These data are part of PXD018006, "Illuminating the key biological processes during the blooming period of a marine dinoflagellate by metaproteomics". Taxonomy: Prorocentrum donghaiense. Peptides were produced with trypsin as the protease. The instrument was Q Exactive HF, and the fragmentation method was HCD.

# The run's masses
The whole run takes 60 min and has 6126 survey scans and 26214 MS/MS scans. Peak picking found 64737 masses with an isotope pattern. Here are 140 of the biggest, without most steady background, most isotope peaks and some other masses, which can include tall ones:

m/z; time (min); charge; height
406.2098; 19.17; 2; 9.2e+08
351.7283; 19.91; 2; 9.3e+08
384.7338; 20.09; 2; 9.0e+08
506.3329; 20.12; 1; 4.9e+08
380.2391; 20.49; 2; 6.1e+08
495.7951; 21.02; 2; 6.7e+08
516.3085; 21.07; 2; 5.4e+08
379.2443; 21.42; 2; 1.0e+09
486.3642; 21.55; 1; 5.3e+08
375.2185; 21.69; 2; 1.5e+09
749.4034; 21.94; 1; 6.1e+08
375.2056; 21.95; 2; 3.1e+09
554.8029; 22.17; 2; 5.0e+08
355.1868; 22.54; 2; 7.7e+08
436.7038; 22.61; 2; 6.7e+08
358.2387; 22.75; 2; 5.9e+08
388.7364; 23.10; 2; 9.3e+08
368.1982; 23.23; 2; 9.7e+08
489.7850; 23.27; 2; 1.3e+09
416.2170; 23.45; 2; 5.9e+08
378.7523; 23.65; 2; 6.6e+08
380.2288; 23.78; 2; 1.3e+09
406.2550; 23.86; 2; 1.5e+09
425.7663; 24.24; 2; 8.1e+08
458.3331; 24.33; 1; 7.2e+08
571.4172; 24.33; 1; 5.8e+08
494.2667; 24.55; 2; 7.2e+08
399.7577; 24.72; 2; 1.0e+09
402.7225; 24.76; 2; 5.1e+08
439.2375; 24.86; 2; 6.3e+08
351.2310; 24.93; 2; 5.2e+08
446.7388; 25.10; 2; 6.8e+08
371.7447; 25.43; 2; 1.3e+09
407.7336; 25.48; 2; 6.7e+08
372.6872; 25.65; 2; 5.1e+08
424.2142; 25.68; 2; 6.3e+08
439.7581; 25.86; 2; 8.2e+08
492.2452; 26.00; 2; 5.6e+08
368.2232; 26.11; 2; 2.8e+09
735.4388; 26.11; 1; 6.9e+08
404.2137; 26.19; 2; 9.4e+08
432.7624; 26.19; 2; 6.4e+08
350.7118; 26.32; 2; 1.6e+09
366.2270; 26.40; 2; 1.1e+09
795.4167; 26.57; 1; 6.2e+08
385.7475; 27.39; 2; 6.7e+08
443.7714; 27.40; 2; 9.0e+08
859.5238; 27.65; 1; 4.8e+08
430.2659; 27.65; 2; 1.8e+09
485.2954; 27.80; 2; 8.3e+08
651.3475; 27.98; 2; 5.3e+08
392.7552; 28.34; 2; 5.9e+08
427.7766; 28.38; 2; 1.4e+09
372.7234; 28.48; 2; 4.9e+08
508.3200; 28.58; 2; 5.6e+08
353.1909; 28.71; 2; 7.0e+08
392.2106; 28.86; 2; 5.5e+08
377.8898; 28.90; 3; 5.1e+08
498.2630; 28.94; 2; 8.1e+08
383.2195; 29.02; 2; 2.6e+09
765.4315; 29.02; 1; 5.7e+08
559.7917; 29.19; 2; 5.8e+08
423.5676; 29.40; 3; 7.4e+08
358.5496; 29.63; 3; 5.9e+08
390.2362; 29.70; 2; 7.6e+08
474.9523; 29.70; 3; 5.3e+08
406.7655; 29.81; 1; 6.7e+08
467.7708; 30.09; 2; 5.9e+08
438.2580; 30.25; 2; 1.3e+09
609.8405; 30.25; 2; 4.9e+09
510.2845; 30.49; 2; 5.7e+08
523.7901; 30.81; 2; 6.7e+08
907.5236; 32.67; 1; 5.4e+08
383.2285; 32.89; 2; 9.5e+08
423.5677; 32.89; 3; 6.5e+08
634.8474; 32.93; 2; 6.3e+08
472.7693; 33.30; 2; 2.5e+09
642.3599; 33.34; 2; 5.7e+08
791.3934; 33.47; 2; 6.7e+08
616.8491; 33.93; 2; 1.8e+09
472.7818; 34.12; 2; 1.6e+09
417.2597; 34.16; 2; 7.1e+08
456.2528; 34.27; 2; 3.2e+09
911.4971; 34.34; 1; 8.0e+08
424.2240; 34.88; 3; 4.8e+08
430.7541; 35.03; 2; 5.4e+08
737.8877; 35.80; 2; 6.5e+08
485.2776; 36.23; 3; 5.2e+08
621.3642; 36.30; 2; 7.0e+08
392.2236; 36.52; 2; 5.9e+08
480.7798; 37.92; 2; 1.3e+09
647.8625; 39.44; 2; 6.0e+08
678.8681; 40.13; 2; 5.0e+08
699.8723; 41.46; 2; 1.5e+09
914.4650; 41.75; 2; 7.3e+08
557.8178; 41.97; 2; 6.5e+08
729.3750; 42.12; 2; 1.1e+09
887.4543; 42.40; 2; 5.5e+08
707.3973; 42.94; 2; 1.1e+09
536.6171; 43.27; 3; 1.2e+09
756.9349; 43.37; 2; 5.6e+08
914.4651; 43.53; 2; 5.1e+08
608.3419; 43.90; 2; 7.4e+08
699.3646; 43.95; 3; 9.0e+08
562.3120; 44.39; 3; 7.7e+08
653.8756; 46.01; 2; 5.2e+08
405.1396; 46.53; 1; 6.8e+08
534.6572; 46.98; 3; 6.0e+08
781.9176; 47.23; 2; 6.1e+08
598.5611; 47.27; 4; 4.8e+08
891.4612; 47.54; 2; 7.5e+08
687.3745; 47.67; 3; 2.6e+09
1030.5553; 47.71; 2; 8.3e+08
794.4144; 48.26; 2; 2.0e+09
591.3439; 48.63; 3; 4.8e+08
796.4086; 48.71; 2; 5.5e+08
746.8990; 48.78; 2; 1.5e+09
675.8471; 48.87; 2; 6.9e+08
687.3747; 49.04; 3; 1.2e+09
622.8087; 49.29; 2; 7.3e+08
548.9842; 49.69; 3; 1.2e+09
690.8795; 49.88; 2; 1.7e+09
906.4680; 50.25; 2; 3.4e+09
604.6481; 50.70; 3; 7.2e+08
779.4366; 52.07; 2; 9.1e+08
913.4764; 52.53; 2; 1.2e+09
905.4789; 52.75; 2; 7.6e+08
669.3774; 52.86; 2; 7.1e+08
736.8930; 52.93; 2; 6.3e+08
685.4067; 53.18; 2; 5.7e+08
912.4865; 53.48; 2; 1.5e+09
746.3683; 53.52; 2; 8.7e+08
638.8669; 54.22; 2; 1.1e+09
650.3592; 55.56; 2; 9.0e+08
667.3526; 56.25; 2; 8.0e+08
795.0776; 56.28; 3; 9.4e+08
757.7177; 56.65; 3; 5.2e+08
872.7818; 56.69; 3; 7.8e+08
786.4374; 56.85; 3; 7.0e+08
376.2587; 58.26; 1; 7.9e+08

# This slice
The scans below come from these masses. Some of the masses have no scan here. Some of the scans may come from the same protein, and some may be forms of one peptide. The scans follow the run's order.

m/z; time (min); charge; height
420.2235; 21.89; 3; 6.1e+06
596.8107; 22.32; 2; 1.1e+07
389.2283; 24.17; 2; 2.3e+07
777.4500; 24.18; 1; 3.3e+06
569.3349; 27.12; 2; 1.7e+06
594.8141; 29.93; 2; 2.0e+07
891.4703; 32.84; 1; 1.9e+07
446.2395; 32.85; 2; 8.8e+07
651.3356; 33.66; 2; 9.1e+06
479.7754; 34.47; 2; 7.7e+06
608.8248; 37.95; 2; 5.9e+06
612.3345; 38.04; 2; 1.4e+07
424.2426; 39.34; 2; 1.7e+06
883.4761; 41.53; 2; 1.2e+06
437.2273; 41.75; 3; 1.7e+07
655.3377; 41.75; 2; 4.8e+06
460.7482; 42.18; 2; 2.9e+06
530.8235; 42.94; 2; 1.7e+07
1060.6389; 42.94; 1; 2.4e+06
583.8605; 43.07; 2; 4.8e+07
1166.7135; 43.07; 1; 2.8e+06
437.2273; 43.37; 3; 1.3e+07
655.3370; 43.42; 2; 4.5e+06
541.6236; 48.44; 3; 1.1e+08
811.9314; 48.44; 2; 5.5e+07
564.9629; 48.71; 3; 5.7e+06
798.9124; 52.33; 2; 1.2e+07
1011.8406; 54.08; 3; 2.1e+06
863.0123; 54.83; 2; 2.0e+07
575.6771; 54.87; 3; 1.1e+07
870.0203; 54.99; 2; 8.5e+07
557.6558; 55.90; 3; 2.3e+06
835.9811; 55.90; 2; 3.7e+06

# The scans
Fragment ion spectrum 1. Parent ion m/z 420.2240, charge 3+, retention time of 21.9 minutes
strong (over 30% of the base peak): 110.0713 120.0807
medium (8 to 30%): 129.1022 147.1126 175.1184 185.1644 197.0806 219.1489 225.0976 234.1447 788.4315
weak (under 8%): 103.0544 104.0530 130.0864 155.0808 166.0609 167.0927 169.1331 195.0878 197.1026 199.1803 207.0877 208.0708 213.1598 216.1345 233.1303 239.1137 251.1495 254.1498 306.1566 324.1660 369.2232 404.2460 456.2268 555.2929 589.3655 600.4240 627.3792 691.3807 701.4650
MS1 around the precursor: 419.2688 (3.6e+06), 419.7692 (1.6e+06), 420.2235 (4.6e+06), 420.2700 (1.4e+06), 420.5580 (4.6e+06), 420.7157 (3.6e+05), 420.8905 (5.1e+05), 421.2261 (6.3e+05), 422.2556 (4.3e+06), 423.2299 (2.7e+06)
Best match: FVSHPGVMAVSK 80%; else anything else 20%
From: Uncharacterized protein (PCOR1329_LOCUS33550, A0ABN9SXL7, Prorocentrum cordatum), if the peptide is right
Peaks accounted for: y1 (147.1126); y2 (234.1447); y4 (404.2460); y7 (691.3807); y8 (788.4315); y1-18 (129.1022); y1-17 (130.0864); y2-18 (216.1345); a2 (219.1489); internal PG (155.0808); internal SH-28 (197.1026); internal SH-18 (207.0877); internal SH (225.0976); internal PGV (254.1498); internal VSH-18 (306.1566); internal VSH (324.1660); internal PGVMA (456.2268); internal PGVMAV (555.2929); imm(M) (104.0530); imm(H) (110.0713); imm(F) (120.0807)

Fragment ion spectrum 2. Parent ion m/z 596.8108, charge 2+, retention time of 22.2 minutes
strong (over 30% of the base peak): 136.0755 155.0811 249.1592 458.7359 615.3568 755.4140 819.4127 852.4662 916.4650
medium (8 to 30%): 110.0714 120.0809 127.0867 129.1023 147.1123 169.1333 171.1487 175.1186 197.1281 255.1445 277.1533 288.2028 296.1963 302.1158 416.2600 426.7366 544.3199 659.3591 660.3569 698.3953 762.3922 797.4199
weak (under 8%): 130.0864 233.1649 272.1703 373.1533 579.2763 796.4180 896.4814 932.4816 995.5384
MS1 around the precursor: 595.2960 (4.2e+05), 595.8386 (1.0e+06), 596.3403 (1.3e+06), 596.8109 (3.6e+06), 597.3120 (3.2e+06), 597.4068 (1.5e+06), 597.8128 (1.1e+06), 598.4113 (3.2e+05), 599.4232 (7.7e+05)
Best match: LYPGM[Oxidation]AQQIR 99%
From: Uncharacterized protein (PCOR1329_LOCUS33550, A0ABN9SXL7, Prorocentrum cordatum)
Peaks accounted for: y1 (175.1186); y2 (288.2028); y3 (416.2600); y4 (544.3199); y5 (615.3568); y6 (762.3922); y7 (819.4127); y8 (916.4650); y8(2+) (458.7359); b2 (277.1533); y6-64 (698.3953); y7-64 (755.4140); y8-64 (852.4662); y8-64(2+) (426.7366); a2 (249.1592); internal PG-28 (127.0867); internal PG (155.0811); internal PGM[Oxidation] (302.1158); internal PGM[Oxidation]A (373.1533); imm(Y) (136.0755)

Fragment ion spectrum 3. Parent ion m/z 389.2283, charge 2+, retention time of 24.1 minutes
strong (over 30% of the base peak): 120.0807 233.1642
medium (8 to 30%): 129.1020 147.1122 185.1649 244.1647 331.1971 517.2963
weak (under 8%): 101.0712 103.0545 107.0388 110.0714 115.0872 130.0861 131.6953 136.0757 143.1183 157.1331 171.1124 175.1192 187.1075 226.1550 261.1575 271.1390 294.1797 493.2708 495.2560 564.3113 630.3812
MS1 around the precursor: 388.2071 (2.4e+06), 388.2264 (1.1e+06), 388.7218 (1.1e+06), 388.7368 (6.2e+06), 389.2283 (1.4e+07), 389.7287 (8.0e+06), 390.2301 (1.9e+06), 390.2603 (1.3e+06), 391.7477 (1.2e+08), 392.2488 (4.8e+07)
Best match: FLSVSPK 85%; else anything else 15%
From: RRM domain-containing protein (PCOR1329_LOCUS60579, A0ABN9VSJ7, Prorocentrum cordatum)
Peaks accounted for: y1 (147.1122); y2 (244.1647); y3 (331.1971); y5 (517.2963); y6 (630.3812); b2 (261.1575); y1-18 (129.1020); y1-17 (130.0861); y2-18 (226.1550); a2 (233.1642); internal SV (187.1075); imm(F) (120.0807)

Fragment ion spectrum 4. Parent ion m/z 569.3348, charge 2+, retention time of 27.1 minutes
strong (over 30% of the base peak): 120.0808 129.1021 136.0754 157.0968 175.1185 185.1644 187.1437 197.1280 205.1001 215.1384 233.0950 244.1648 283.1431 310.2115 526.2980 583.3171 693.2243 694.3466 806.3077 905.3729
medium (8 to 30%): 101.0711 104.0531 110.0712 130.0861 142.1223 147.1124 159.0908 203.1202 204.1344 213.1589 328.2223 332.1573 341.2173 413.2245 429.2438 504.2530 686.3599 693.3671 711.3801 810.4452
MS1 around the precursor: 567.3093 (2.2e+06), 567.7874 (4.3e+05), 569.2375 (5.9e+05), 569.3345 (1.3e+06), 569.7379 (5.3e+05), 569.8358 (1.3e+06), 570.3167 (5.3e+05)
Best match: LTLVQGPPGAGK 99%
From: DRBM domain-containing protein (PCOR1329_LOCUS17735, A0ABN9R5F9, Prorocentrum cordatum)
Peaks accounted for: y1 (147.1124); y2 (204.1344); y5 (429.2438); y6 (526.2980); y7 (583.3171); y8 (711.3801); y9 (810.4452); b2 (215.1384); b3 (328.2223); y1-18 (129.1021); y1-17 (130.0861); y8-17 (694.3466); b2-18 (197.1280); b3-18 (310.2115); a2 (187.1437); internal LVQ (341.2173); imm(Q) (101.0711)

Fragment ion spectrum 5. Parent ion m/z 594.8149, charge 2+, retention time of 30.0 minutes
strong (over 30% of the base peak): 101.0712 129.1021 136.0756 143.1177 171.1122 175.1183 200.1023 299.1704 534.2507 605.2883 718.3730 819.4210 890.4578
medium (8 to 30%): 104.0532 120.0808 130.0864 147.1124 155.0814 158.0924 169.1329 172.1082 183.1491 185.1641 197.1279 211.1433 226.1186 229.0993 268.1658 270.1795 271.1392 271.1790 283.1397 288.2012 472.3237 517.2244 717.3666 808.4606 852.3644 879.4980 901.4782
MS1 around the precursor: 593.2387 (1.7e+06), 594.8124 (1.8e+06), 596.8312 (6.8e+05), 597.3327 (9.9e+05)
Best match: VAQATLAPMMR 99%
From: Uncharacterized protein (PCOR1329_LOCUS63882, A0ABN9W7Z2, Prorocentrum cordatum)
Peaks accounted for: y1 (175.1183); y4 (534.2507); y5 (605.2883); y6 (718.3730); y7 (819.4210); y8 (890.4578); b2 (171.1122); b3 (299.1704); y1-17 (158.0924); y4-17 (517.2244); a2 (143.1177); a3 (271.1790); internal AQ-28 (172.1082); internal AQ (200.1023); internal PM (229.0993); internal AQA (271.1392); imm(Q) (101.0712); imm(M) (104.0532)

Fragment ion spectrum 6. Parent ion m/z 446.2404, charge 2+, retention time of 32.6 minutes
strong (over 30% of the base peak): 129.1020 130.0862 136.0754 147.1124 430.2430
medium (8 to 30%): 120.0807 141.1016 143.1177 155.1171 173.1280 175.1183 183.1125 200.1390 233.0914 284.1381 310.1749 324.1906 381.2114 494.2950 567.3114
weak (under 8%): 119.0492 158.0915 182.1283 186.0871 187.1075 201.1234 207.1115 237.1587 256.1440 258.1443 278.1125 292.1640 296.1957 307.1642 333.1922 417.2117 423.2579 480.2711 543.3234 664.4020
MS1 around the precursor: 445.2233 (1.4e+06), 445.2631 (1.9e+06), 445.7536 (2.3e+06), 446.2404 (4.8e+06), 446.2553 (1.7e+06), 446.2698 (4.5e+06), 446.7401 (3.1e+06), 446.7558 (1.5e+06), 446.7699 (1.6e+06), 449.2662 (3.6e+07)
Best match: YNALPWK 85%; else anything else 15%
From: Uncharacterized protein (PCOR1329_LOCUS22611, A0ABN9RPU2, Prorocentrum cordatum)
Peaks accounted for: y1 (147.1124); y2 (333.1922); y3 (430.2430); y4 (543.3234); b2 (278.1125); y1-18 (129.1020); y1-17 (130.0862); imm(Y) (136.0754)

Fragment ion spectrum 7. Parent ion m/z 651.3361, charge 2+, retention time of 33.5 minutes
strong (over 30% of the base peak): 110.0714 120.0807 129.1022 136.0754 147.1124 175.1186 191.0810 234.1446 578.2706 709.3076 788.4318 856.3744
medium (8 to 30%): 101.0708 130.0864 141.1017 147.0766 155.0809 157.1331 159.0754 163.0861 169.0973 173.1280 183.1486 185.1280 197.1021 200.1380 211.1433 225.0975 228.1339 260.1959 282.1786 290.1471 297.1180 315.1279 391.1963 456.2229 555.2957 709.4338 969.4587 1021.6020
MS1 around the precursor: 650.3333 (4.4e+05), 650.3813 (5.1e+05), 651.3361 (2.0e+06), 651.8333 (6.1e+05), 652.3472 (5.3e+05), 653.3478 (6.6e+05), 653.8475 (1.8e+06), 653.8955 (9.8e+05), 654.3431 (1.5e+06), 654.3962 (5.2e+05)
Best match: [Carbamyl]-FVSHPGVMAVSK 90%
From: Uncharacterized protein (PCOR1329_LOCUS33550, A0ABN9SXL7, Prorocentrum cordatum)
Peaks accounted for: y1 (147.1124); y2 (234.1446); y8 (788.4318); b1 (191.0810); b2 (290.1471); b9 (969.4587); y1-18 (129.1022); y1-17 (130.0864); a1 (163.0861); internal PGVMA (456.2229); internal PGVMAV (555.2957); imm(H) (110.0714); imm(F) (120.0807)

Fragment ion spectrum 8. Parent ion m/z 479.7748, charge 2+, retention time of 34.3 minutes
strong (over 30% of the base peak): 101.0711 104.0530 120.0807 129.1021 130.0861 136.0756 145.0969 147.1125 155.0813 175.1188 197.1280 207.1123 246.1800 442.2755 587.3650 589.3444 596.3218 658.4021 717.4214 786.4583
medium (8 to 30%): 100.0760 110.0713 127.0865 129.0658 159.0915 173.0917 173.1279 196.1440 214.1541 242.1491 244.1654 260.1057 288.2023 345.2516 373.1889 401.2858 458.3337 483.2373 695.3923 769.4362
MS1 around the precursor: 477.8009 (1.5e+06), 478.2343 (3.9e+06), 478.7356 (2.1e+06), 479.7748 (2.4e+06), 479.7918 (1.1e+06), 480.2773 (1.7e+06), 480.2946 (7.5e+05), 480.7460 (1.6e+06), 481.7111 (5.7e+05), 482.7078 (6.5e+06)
Best match: ATQAWLLR 98%
From: WKF domain-containing protein (PCOR1329_LOCUS79751, A0ABN9XXH2, Prorocentrum cordatum)
Peaks accounted for: y1 (175.1188); y2 (288.2023); y3 (401.2858); y4 (587.3650); y5 (658.4021); y6 (786.4583); b2 (173.0917); y6-17 (769.4362); b2-18 (155.0813); a2 (145.0969); imm(Q) (101.0711); imm(W) (159.0915)

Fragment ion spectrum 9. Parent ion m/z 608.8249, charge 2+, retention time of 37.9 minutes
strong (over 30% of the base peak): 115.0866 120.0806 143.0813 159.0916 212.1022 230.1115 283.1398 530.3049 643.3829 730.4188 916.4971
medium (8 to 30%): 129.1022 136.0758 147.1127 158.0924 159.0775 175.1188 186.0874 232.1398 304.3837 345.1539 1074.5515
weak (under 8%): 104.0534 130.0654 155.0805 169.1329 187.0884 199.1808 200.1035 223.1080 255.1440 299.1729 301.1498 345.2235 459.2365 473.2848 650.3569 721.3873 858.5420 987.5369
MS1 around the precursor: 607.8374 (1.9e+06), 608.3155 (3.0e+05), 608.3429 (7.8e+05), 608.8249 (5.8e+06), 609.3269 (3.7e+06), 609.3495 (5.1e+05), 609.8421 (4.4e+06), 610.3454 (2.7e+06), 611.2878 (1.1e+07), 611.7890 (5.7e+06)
Best match: AASAWSLGQIGR 99%
From: Uncharacterized protein (PCOR1329_LOCUS41744, A0ABN9TRW0, Prorocentrum cordatum)
Peaks accounted for: y1 (175.1188); y2 (232.1398); y3 (345.2235); y4 (473.2848); y5 (530.3049); y6 (643.3829); y7 (730.4188); y8 (916.4971); y9 (987.5369); b2 (143.0813); b3 (230.1115); b4 (301.1498); y1-17 (158.0924); b3-18 (212.1022); b4-18 (283.1398); a2 (115.0866); internal AS (159.0775); internal GQ (186.0874); internal LGQ (299.1729); internal SAW (345.1539); imm(W) (159.0916)

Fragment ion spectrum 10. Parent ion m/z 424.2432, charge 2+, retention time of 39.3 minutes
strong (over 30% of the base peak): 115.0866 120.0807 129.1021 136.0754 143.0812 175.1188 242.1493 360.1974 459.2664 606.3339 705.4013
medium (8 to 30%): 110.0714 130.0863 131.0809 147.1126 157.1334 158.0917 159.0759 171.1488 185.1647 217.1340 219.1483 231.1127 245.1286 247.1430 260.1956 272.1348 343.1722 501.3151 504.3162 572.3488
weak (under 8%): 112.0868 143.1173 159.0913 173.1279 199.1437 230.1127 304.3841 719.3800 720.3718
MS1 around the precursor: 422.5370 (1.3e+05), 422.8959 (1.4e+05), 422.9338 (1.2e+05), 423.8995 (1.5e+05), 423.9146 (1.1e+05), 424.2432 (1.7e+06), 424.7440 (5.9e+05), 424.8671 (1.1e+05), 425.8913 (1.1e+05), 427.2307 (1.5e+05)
Best match: [Carbamyl]-VVFVANR 90%
From: 40S ribosomal protein S7 (PCOR1329_LOCUS21439, A0ABN9RNP8, Prorocentrum cordatum)
Peaks accounted for: y1 (175.1188); y3 (360.1974); y4 (459.2664); y5 (606.3339); y6 (705.4013); b1 (143.0812); b2 (242.1493); y1-17 (158.0917); y2-17 (272.1348); y3-17 (343.1722); a1 (115.0866); internal VF-28 (219.1483); internal VF (247.1430); imm(R-17) (112.0868); imm(F) (120.0807)

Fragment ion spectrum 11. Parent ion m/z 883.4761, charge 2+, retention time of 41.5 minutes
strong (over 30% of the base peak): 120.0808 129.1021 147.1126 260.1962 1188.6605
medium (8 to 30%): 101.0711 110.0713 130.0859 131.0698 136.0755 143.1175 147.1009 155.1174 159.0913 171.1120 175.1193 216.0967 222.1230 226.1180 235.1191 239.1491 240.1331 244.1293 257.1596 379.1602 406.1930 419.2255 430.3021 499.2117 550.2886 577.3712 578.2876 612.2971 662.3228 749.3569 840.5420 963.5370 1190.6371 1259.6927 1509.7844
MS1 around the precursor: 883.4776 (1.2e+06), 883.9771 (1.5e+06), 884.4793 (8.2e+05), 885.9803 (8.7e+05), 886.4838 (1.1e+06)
Best match: KQSYAPQSGEIFGILK 99%
From: Uncharacterized protein (PCOR1329_LOCUS69053, A0ABN9WSE5, Prorocentrum cordatum)
Peaks accounted for: y1 (147.1126); y2 (260.1962); y4 (430.3021); y5 (577.3712); y9 (963.5370); y11 (1188.6605); y12 (1259.6927); y14 (1509.7844); b2 (257.1596); b5 (578.2876); y1-18 (129.1021); y1-17 (130.0859); b2-18 (239.1491); b2-17 (240.1331); internal GI-28 (143.1175); internal GI (171.1120); internal QS (216.0967); internal PQ (226.1180); internal QSY (379.1602); internal PQSGE (499.2117); internal PQSGEI (612.2971); imm(Q) (101.0711); imm(F) (120.0808); imm(Y) (136.0755)

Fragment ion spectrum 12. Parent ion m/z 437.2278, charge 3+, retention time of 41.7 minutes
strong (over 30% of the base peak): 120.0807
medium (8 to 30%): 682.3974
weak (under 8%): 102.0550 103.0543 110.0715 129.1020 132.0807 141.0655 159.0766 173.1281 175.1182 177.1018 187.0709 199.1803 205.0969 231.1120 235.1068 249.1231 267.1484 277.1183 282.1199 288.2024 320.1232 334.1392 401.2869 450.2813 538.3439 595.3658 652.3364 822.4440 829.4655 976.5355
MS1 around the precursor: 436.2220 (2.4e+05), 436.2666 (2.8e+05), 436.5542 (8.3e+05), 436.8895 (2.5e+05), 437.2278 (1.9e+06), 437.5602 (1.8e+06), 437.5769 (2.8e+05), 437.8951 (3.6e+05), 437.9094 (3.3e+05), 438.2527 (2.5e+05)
Best match: FGEFFSGHLLR 99%
From: Fatty acid desaturase domain-containing protein (PCOR1329_LOCUS39282, A0ABN9THY7, Prorocentrum cordatum)
Peaks accounted for: y1 (175.1182); y2 (288.2024); y3 (401.2869); y4 (538.3439); y5 (595.3658); y6 (682.3974); y7 (829.4655); y8 (976.5355); b2 (205.0969); b3 (334.1392); a2 (177.1018); internal GE-28 (159.0766); internal GE (187.0709); internal FS (235.1068); internal EF-28 (249.1231); internal EF (277.1183); internal SGH (282.1199); imm(E) (102.0550); imm(H) (110.0715); imm(F) (120.0807)

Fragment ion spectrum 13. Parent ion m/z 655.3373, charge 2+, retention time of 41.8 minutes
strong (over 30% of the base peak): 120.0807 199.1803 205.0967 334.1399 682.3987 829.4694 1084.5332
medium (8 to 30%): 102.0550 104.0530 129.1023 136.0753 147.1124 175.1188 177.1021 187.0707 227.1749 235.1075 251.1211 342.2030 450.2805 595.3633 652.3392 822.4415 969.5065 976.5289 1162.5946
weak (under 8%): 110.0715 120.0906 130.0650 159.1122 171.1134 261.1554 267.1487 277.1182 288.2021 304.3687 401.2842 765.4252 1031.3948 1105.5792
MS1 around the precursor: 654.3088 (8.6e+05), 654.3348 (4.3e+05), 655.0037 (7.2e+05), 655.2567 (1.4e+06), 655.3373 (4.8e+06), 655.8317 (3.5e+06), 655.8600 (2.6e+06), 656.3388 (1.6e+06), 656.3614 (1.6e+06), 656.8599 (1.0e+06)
Same neutral mass as scan 12, in a different charge state and at about the same time. Recurring here: scan 12's b3, y1, y2, y3, y5, y6, y7 and y8.
Best match: FGEFFSGHLLR 99%
From: Fatty acid desaturase domain-containing protein (PCOR1329_LOCUS39282, A0ABN9THY7, Prorocentrum cordatum)
Peaks accounted for: y1 (175.1188); y2 (288.2021); y3 (401.2842); y5 (595.3633); y6 (682.3987); y7 (829.4694); y8 (976.5289); y9 (1105.5792); y10 (1162.5946); b2 (205.0967); b3 (334.1399); a2 (177.1021); internal GE (187.0707); internal LL-28 (199.1803); internal LL (227.1749); internal FS (235.1075); internal EF (277.1182); imm(E) (102.0550); imm(H) (110.0715); imm(F) (120.0807)

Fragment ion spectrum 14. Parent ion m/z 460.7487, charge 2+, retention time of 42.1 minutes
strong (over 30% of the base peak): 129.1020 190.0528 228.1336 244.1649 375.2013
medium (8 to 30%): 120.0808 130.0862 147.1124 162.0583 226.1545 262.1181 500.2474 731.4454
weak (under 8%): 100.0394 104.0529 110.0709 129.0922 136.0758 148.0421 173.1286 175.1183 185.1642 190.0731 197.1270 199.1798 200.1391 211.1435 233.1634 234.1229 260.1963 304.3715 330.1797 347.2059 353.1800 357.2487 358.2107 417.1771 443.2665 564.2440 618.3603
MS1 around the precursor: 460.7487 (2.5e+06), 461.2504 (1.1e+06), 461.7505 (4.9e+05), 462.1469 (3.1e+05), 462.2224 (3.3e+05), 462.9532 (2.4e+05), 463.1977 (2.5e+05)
Best match: [Acetyl]-M[Oxidation]INFIPK 99%
From: Uncharacterized protein (PCOR1329_LOCUS22611, A0ABN9RPU2, Prorocentrum cordatum)
Peaks accounted for: y1 (147.1124); y2 (244.1649); y3 (357.2487); y5 (618.3603); y6 (731.4454); b1 (190.0528); b3 (417.1771); b4 (564.2440); y1-18 (129.1020); y1-17 (130.0862); y2-18 (226.1545); b3-64 (353.1800); b4-64 (500.2474); a1 (162.0583); internal IN-28 (200.1391); internal IP (211.1435); internal IN (228.1336); internal NF-28 (234.1229); internal NF (262.1181); internal FIP (358.2107); internal INF (375.2013); imm(M) (104.0529); imm(F) (120.0808)

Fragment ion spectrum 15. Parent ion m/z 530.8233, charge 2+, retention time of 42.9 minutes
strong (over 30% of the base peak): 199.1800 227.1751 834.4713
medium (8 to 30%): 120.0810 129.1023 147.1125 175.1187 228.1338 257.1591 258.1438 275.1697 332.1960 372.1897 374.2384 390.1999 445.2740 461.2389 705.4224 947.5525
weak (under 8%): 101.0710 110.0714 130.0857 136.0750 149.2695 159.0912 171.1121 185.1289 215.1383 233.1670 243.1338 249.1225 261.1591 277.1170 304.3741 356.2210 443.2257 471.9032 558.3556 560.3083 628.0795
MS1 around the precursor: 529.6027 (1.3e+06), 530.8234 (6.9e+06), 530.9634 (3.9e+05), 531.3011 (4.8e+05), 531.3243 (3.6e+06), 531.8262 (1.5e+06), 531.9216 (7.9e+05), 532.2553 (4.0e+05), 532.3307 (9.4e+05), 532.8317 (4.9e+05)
Best match: ILEFLAVQK 99%
From: Lon protease homolog (PCOR1329_LOCUS36523, A0ABN9T8E7, Prorocentrum cordatum)
Peaks accounted for: y1 (147.1125); y2 (275.1697); y3 (374.2384); y4 (445.2740); y5 (558.3556); y6 (705.4224); y7 (834.4713); y8 (947.5525); b2 (227.1751); b3 (356.2210); y1-18 (129.1023); y1-17 (130.0857); y2-18 (257.1591); y2-17 (258.1438); a2 (199.1800); internal AV (171.1121); internal LA (185.1289); internal LE-28 (215.1383); internal VQ (228.1338); internal LE (243.1338); internal EF-28 (249.1225); internal FL (261.1591); internal EF (277.1170); internal FLA (332.1960); internal LEF-18 (372.1897); internal LEF (390.1999); internal EFLA (461.2389); imm(Q) (101.0710); imm(F) (120.0810)

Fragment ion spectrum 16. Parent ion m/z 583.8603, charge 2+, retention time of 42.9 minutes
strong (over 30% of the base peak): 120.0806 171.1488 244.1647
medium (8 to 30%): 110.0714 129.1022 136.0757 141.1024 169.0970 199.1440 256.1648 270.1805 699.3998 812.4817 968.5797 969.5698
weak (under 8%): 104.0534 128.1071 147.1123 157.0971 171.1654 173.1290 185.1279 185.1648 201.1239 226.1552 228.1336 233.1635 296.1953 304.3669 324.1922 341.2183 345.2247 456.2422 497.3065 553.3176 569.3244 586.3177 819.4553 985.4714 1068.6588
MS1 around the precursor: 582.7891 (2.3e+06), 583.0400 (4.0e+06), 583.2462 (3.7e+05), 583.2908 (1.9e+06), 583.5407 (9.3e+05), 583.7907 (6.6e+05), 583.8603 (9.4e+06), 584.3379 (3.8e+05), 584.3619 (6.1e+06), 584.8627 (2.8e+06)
Best match: VVGVLLNLDPK 98%
From: B30.2/SPRY domain-containing protein (PCOR1329_LOCUS41587, A0ABN9TRU7, Prorocentrum cordatum)
Peaks accounted for: y1 (147.1123); y2 (244.1647); y5 (586.3177); y6 (699.3998); y7 (812.4817); y9 (968.5797); b2 (199.1440); b3 (256.1648); y1-18 (129.1022); y2-18 (226.1552); a2 (171.1488); internal VG (157.0971); internal LN (228.1336); internal GVL (270.1805); internal LLN (341.2183); internal LNLD (456.2422)

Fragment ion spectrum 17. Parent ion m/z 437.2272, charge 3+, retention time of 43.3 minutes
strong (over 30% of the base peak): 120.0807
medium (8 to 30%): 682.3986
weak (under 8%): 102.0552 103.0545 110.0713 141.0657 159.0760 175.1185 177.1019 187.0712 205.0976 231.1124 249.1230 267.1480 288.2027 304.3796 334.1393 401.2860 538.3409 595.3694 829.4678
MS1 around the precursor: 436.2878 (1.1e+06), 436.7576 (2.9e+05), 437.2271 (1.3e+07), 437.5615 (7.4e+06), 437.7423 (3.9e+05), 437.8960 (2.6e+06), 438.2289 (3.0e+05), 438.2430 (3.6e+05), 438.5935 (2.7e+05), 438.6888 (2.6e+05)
The same neutral mass as scan 13, at another charge, but 2 min later. Shared peaks include that scan's b2, b3, y1, y2, y3, y5, y6 and y7.
Best match: FGEFFSGHLLR 99%
From: Fatty acid desaturase domain-containing protein (PCOR1329_LOCUS39282, A0ABN9THY7, Prorocentrum cordatum)
Peaks accounted for: y1 (175.1185); y2 (288.2027); y3 (401.2860); y4 (538.3409); y5 (595.3694); y6 (682.3986); y7 (829.4678); b2 (205.0976); b3 (334.1393); a2 (177.1019); internal GE-28 (159.0760); internal GE (187.0712); imm(E) (102.0552); imm(H) (110.0713); imm(F) (120.0807)

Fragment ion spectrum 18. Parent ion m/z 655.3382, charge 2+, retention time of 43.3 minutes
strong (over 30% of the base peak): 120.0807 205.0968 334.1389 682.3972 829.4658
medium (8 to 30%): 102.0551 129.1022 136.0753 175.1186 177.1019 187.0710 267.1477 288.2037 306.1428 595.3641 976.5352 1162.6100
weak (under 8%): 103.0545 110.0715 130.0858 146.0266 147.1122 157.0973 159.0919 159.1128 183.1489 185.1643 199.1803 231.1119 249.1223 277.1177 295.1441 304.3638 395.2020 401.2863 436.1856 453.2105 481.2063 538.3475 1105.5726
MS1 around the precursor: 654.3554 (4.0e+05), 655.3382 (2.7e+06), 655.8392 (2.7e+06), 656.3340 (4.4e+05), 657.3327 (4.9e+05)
The same neutral mass as scan 12, in a different charge state, but 2 min later. Shared peaks include that scan's y1, y2, y3, y4, y5, y6, y7 and y8.
Best match: FGEFFSGHLLR 99%
From: Fatty acid desaturase domain-containing protein (PCOR1329_LOCUS39282, A0ABN9THY7, Prorocentrum cordatum)
Peaks accounted for: y1 (175.1186); y2 (288.2037); y3 (401.2863); y4 (538.3475); y5 (595.3641); y6 (682.3972); y7 (829.4658); y8 (976.5352); y9 (1105.5726); b2 (205.0968); b3 (334.1389); b4 (481.2063); a2 (177.1019); a3 (306.1428); a4 (453.2105); internal GE (187.0710); internal EF-28 (249.1223); internal FF-28 (267.1477); internal EF (277.1177); internal FF (295.1441); internal SGHL (395.2020); imm(E) (102.0551); imm(H) (110.0715); imm(F) (120.0807)

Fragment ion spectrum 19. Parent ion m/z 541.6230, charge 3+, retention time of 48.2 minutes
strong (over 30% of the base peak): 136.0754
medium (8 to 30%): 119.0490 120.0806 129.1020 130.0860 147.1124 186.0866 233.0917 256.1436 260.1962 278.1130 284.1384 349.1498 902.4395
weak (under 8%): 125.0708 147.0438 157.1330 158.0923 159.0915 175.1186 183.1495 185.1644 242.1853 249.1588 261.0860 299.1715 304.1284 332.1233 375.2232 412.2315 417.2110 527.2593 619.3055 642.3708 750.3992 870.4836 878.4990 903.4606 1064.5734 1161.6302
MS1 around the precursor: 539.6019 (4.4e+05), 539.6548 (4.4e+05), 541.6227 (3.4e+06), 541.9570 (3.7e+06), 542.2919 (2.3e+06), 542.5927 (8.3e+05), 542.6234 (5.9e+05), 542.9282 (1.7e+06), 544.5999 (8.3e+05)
Best match: no peptide assigned

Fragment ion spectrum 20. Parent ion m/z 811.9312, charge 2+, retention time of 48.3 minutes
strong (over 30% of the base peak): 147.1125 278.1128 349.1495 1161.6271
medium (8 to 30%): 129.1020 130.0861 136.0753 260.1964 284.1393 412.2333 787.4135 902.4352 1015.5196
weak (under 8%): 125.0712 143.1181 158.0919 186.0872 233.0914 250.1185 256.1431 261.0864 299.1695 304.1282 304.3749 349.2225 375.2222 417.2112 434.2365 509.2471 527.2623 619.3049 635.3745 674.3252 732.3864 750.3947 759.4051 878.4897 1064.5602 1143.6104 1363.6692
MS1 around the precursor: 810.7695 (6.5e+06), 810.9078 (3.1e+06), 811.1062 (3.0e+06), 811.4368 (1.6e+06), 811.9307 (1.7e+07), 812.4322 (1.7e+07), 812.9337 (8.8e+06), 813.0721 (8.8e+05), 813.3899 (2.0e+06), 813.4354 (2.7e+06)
Best match: not identified

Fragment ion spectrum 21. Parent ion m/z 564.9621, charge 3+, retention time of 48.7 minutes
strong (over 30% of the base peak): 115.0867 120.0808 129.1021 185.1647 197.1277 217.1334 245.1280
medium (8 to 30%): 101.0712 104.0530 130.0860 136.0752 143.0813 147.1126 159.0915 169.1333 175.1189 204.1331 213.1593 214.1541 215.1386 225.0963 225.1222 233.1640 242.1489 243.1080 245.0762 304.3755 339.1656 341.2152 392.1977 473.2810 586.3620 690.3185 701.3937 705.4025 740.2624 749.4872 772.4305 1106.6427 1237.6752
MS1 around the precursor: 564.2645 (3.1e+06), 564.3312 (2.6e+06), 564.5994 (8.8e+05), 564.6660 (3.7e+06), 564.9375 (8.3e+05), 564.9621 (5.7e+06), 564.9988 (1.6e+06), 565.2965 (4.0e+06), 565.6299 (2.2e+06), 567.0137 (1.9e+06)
Best match: AAPFFLLDKWDNAGK 80%; else anything else 20%
From: AB hydrolase-1 domain-containing protein (PCOR1329_LOCUS65693, A0ABN9WF42, Prorocentrum cordatum), if the peptide is right
Peaks accounted for: y1 (147.1126); y2 (204.1331); y6 (690.3185); b2 (143.0813); y1-18 (129.1021); y1-17 (130.0860); a2 (115.0867); internal NAG (243.1080); internal PFF (392.1977); imm(F) (120.0808); imm(W) (159.0915)

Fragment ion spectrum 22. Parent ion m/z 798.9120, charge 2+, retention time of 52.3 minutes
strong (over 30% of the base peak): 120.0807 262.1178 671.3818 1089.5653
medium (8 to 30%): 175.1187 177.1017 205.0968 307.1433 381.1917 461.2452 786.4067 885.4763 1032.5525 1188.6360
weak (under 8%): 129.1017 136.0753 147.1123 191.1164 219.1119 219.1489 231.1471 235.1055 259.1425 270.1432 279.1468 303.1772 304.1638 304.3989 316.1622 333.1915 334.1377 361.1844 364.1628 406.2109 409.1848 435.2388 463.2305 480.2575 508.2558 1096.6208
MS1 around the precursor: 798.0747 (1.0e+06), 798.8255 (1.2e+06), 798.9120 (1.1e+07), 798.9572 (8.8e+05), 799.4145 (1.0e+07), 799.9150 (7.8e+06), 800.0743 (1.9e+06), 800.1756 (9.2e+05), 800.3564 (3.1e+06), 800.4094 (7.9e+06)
Best match: GFGFVGFVN[Deamidated]PISAQR 99%
From: RRM domain-containing protein (PCOR1329_LOCUS60579, A0ABN9VSJ7, Prorocentrum cordatum)
Peaks accounted for: y1 (175.1187); y2 (303.1772); y4 (461.2452); y6 (671.3818); y7 (786.4067); y8 (885.4763); y9 (1032.5525); y10 (1089.5653); y11 (1188.6360); b2 (205.0968); b3 (262.1178); b4 (409.1848); b5 (508.2558); a2 (177.1017); a4 (381.1917); a5 (480.2575); internal GFV (304.1638); internal GFVG (361.1844); imm(F) (120.0807)

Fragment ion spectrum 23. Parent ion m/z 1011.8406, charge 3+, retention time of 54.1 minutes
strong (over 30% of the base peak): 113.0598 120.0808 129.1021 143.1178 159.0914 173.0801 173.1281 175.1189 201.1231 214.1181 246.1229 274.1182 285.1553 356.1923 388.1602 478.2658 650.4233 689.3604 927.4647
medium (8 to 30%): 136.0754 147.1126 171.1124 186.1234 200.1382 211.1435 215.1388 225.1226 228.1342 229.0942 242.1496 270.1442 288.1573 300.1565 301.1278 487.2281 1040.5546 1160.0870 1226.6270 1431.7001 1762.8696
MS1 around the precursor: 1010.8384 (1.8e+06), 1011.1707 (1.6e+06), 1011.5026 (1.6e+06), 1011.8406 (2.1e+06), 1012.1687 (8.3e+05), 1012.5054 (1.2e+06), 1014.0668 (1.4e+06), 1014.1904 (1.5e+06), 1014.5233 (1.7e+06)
Best match: TVSWNVAAVNNNPFEYWITHPNPAYK selected as M+1 65%; else TVSWN[Deamidated]VAAVNNNPFEYWITHPNPAYK 5%; else TVSWNVAAVN[Deamidated]NNPFEYWITHPNPAYK 5%; else anything else 25%
The extra dalton could be deamidation or an isotope peak.
From: Sphingomyelin phosphodiesterase (PCOR1329_LOCUS44845, A0ABN9U3C4, Prorocentrum cordatum), if the peptide is right
Peaks accounted for, assuming the first: y1 (147.1126); y4 (478.2658); y6 (689.3604); y8 (927.4647); y9 (1040.5546); y10 (1226.6270); y14 (1762.8696); b2 (201.1231); b3 (288.1573); y1-18 (129.1021); b3-18 (270.1442); a2 (173.1281); internal VA-28 (143.1178); internal VA (171.1124); internal NV-28 (186.1234); internal NV (214.1181); internal IT (215.1388); internal NN (229.0942); internal VAA (242.1496); internal SW-28 (246.1229); internal SW (274.1182); internal NVA (285.1553); internal WN (301.1278); internal NVAA (356.1923); internal SWN (388.1602); internal VSWN (487.2281); imm(F) (120.0808); imm(Y) (136.0754); imm(W) (159.0914)

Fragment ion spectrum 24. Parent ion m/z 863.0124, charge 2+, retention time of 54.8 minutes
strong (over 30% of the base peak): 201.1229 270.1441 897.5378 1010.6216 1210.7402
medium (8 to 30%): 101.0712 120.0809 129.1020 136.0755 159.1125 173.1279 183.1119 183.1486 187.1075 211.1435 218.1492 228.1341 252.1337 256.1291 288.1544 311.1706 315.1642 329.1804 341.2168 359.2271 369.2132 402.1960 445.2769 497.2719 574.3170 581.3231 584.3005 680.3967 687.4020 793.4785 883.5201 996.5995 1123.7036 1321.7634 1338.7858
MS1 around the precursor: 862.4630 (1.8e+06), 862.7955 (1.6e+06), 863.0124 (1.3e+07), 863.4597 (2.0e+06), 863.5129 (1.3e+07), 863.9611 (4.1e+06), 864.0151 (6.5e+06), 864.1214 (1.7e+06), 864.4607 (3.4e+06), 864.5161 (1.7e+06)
Best match: ISSVQSILPILEQVAK 99%
From: Uncharacterized protein (PCOR1329_LOCUS73944, A0ABN9XB22, Prorocentrum cordatum)
Peaks accounted for: y2 (218.1492); y4 (445.2769); y5 (574.3170); y6 (687.4020); y8 (897.5378); y9 (1010.6216); y10 (1123.7036); y11 (1210.7402); y12 (1338.7858); b2 (201.1229); b3 (288.1544); y1-18 (129.1020); y12-17 (1321.7634); b2-18 (183.1119); b3-18 (270.1441); b4-18 (369.2132); b5-18 (497.2719); b6-18 (584.3005); a2 (173.1279); internal SV-28 (159.1125); internal LP-28 (183.1486); internal SV (187.1075); internal LP (211.1435); internal VQ (228.1341); internal QSI-18 (311.1706); internal SVQ (315.1642); internal QSI (329.1804); internal SSVQ (402.1960); internal PILEQV (680.3967); imm(Q) (101.0712)

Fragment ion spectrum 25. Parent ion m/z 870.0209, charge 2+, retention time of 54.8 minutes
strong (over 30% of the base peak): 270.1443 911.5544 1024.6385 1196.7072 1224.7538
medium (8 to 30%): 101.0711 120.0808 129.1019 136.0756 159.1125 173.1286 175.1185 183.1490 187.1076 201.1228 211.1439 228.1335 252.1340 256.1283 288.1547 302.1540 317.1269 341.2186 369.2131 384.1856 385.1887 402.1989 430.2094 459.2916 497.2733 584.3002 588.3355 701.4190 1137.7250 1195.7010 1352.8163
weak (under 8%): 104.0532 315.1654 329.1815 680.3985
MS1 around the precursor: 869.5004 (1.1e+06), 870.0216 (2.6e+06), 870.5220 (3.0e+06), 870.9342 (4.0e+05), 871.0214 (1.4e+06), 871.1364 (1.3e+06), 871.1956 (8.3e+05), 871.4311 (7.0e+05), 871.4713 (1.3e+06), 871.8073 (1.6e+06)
Best match: ISSVQSILPILE[Methyl]QVAK 30%; else ISSVQSILPILEQVAK[Methyl] 5%; else anything else 65%
The site of the modification is ambiguous.
From: Uncharacterized protein (PCOR1329_LOCUS73944, A0ABN9XB22, Prorocentrum cordatum), if the peptide is right
Peaks accounted for, assuming the first: y5 (588.3355); y6 (701.4190); y8 (911.5544); y9 (1024.6385); y10 (1137.7250); y11 (1224.7538); y12 (1352.8163); b2 (201.1228); b3 (288.1547); y1-18 (129.1019); b3-18 (270.1443); b4-18 (369.2131); b5-18 (497.2733); b6-18 (584.3002); a2 (173.1286); internal SV-28 (159.1125); internal LP-28 (183.1490); internal SV (187.1076); internal LP (211.1439); internal VQ (228.1335); internal SVQ (315.1654); internal QSI (329.1815); internal SSVQ (402.1989); imm(Q) (101.0711)

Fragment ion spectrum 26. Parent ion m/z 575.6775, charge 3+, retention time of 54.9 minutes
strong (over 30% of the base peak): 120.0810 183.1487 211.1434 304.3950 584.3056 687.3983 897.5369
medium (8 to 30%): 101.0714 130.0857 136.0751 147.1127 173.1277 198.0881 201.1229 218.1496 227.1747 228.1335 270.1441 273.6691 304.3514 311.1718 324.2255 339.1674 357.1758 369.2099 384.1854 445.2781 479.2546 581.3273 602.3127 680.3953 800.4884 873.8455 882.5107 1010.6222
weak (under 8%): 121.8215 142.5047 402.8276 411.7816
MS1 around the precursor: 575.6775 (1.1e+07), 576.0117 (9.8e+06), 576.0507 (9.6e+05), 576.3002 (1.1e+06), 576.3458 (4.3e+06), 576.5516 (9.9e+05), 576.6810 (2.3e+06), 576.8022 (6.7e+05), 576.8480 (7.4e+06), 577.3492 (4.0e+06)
Same neutral mass as scan 24, at another charge and at about the same time. Recurring here: scan 24's b2, y2, y4, y6, y8 and y9.
Best match: ISSVQSILPILEQVAK 99%
From: Uncharacterized protein (PCOR1329_LOCUS73944, A0ABN9XB22, Prorocentrum cordatum)
Peaks accounted for: y1 (147.1127); y2 (218.1496); y4 (445.2781); y6 (687.3983); y7 (800.4884); y8 (897.5369); y9 (1010.6222); b2 (201.1229); b6 (602.3127); y1-17 (130.0857); b3-18 (270.1441); b4-18 (369.2099); b6-18 (584.3056); a2 (173.1277); internal LP-28 (183.1487); internal LP (211.1434); internal IL (227.1747); internal VQ (228.1335); internal ILP (324.2255); internal EQV-18 (339.1674); internal EQV (357.1758); internal PILEQ (581.3273); internal PILEQV (680.3953); imm(Q) (101.0714)

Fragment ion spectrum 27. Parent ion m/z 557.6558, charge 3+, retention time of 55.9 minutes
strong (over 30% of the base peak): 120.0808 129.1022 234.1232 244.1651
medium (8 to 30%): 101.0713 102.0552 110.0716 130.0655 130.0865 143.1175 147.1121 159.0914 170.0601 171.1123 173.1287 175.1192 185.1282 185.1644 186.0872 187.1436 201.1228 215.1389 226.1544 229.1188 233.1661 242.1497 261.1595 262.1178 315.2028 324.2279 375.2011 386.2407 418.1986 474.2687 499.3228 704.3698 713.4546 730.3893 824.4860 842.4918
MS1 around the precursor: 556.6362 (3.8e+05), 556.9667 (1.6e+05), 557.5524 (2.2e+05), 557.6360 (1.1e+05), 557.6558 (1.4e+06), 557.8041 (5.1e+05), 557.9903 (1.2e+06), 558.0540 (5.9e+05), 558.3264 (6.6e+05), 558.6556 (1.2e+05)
Best match: NFIVANAVETILAAPK 99%
From: Enkurin domain-containing protein (PCOR1329_LOCUS49070, A0ABN9UJH7, Prorocentrum cordatum)
Peaks accounted for: y1 (147.1121); y2 (244.1651); y3 (315.2028); y4 (386.2407); y5 (499.3228); y7 (713.4546); y8 (842.4918); b2 (262.1178); b3 (375.2011); b4 (474.2687); b7 (730.3893); y1-18 (129.1022); y1-17 (130.0865); y2-18 (226.1544); y8-18 (824.4860); a2 (234.1232); internal VA-28 (143.1175); internal VA (171.1123); internal LA (185.1282); internal AN (186.0872); internal TI-28 (187.1436); internal VE-28 (201.1228); internal TI (215.1389); internal VE (229.1188); internal FI-28 (233.1661); internal FI (261.1595); imm(E) (102.0552); imm(F) (120.0808)

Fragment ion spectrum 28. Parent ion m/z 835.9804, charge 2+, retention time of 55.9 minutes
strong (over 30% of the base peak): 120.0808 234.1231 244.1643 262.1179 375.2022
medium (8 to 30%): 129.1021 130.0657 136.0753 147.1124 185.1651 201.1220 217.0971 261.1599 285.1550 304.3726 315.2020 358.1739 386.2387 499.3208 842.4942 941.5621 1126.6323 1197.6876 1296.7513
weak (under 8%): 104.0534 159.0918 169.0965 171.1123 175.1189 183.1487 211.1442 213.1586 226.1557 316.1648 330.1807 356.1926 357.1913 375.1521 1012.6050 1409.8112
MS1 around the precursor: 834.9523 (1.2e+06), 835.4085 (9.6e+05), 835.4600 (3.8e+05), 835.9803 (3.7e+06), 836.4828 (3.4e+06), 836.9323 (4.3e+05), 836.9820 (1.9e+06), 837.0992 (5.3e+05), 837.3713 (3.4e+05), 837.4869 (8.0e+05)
The same neutral mass as scan 27, at another charge and at about the same time. Shared peaks include scan 27's b2, b3, y1, y2, y3, y4, y5 and y8.
Best match: NFIVANAVETILAAPK 99%
From: Enkurin domain-containing protein (PCOR1329_LOCUS49070, A0ABN9UJH7, Prorocentrum cordatum)
Peaks accounted for: y1 (147.1124); y2 (244.1643); y3 (315.2020); y4 (386.2387); y5 (499.3208); y8 (842.4942); y9 (941.5621); y10 (1012.6050); y11 (1126.6323); y12 (1197.6876); y13 (1296.7513); b2 (262.1179); b3 (375.2022); y1-18 (129.1021); y2-18 (226.1557); b3-18 (357.1913); b3-17 (358.1739); a2 (234.1231); internal AP (169.0965); internal VA (171.1123); internal IV-28 (185.1651); internal IV (213.1586); internal FI (261.1599); internal VAN (285.1550); internal VANA (356.1926); imm(F) (120.0808)

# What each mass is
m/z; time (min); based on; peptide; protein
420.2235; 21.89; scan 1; FVSHPGVMAVSK (uncertain); Uncharacterized protein (A0ABN9SXL7), if the peptide is right
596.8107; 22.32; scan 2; LYPGM[Oxidation]AQQIR; Uncharacterized protein (A0ABN9SXL7)
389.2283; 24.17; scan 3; FLSVSPK; RRM domain-containing protein (A0ABN9VSJ7)
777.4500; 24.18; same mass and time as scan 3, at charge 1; FLSVSPK; RRM domain-containing protein (A0ABN9VSJ7)
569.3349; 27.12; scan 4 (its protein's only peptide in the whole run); LTLVQGPPGAGK; DRBM domain-containing protein (A0ABN9R5F9) (rests on one peptide)
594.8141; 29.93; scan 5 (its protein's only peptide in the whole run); VAQATLAPMMR; Uncharacterized protein (A0ABN9W7Z2) (rests on one peptide)
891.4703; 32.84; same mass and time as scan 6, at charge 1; YNALPWK; Uncharacterized protein (A0ABN9RPU2)
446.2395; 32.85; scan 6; YNALPWK; Uncharacterized protein (A0ABN9RPU2)
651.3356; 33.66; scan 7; [Carbamyl]-FVSHPGVMAVSK; Uncharacterized protein (A0ABN9SXL7)
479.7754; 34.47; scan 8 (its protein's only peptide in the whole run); ATQAWLLR; WKF domain-containing protein (A0ABN9XXH2) (rests on one peptide)
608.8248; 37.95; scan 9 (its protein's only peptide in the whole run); AASAWSLGQIGR; Uncharacterized protein (A0ABN9TRW0) (rests on one peptide)
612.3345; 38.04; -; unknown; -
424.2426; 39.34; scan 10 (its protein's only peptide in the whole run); [Carbamyl]-VVFVANR; 40S ribosomal protein S7 (A0ABN9RNP8) (rests on one peptide)
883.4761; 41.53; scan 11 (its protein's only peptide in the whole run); KQSYAPQSGEIFGILK; Uncharacterized protein (A0ABN9WSE5) (rests on one peptide)
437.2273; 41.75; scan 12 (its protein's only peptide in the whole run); FGEFFSGHLLR; Fatty acid desaturase domain-containing protein (A0ABN9THY7) (rests on one peptide)
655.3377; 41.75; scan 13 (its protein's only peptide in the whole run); FGEFFSGHLLR; Fatty acid desaturase domain-containing protein (A0ABN9THY7) (rests on one peptide)
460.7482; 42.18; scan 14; [Acetyl]-M[Oxidation]INFIPK; Uncharacterized protein (A0ABN9RPU2)
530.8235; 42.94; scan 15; ILEFLAVQK; Lon protease homolog (A0ABN9T8E7)
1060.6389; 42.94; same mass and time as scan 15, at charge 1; ILEFLAVQK; Lon protease homolog (A0ABN9T8E7)
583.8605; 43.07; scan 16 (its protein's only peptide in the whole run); VVGVLLNLDPK; B30.2/SPRY domain-containing protein (A0ABN9TRU7) (rests on one peptide)
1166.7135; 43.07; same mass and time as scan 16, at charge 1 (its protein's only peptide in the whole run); VVGVLLNLDPK; B30.2/SPRY domain-containing protein (A0ABN9TRU7) (rests on one peptide)
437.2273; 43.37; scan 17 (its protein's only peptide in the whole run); FGEFFSGHLLR; Fatty acid desaturase domain-containing protein (A0ABN9THY7) (rests on one peptide)
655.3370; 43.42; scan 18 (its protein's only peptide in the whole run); FGEFFSGHLLR; Fatty acid desaturase domain-containing protein (A0ABN9THY7) (rests on one peptide)
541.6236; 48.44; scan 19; unknown; -
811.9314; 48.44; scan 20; unknown; -
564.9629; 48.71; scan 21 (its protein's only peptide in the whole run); AAPFFLLDKWDNAGK (uncertain); AB hydrolase-1 domain-containing protein (A0ABN9WF42), if the peptide is right (rests on one peptide)
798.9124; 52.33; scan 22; GFGFVGFVN[Deamidated]PISAQR; RRM domain-containing protein (A0ABN9VSJ7)
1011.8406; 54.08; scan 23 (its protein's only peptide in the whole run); TVSWNVAAVNNNPFEYWITHPNPAYK selected as M+1 (uncertain); Sphingomyelin phosphodiesterase (A0ABN9U3C4), if the peptide is right (rests on one peptide)
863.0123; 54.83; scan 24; ISSVQSILPILEQVAK; Uncharacterized protein (A0ABN9XB22)
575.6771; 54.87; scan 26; ISSVQSILPILEQVAK; Uncharacterized protein (A0ABN9XB22)
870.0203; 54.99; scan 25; ISSVQSILPILE[Methyl]QVAK (only a guess); Uncharacterized protein (A0ABN9XB22), if the peptide is right
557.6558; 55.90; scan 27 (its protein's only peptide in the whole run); NFIVANAVETILAAPK; Enkurin domain-containing protein (A0ABN9UJH7) (rests on one peptide)
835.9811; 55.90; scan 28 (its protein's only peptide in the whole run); NFIVANAVETILAAPK; Enkurin domain-containing protein (A0ABN9UJH7) (rests on one peptide)

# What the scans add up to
- Scans 2 and 7: 2 peptides of Uncharacterized protein (PCOR1329_LOCUS33550, A0ABN9SXL7, Prorocentrum cordatum). These scans cover residues 29-40 and 152-161 of its 202 residues. Scan 1 may belong here too.
- Scans 3 and 22: 2 peptides of RRM domain-containing protein (PCOR1329_LOCUS60579, A0ABN9VSJ7, Prorocentrum cordatum). These scans cover residues 447-453 and 528-542 of its 613 residues.
- Scans 6 and 14: 2 peptides of Uncharacterized protein (PCOR1329_LOCUS22611, A0ABN9RPU2, Prorocentrum cordatum). These scans cover residues 1-7 and 58-64 of its 127 residues.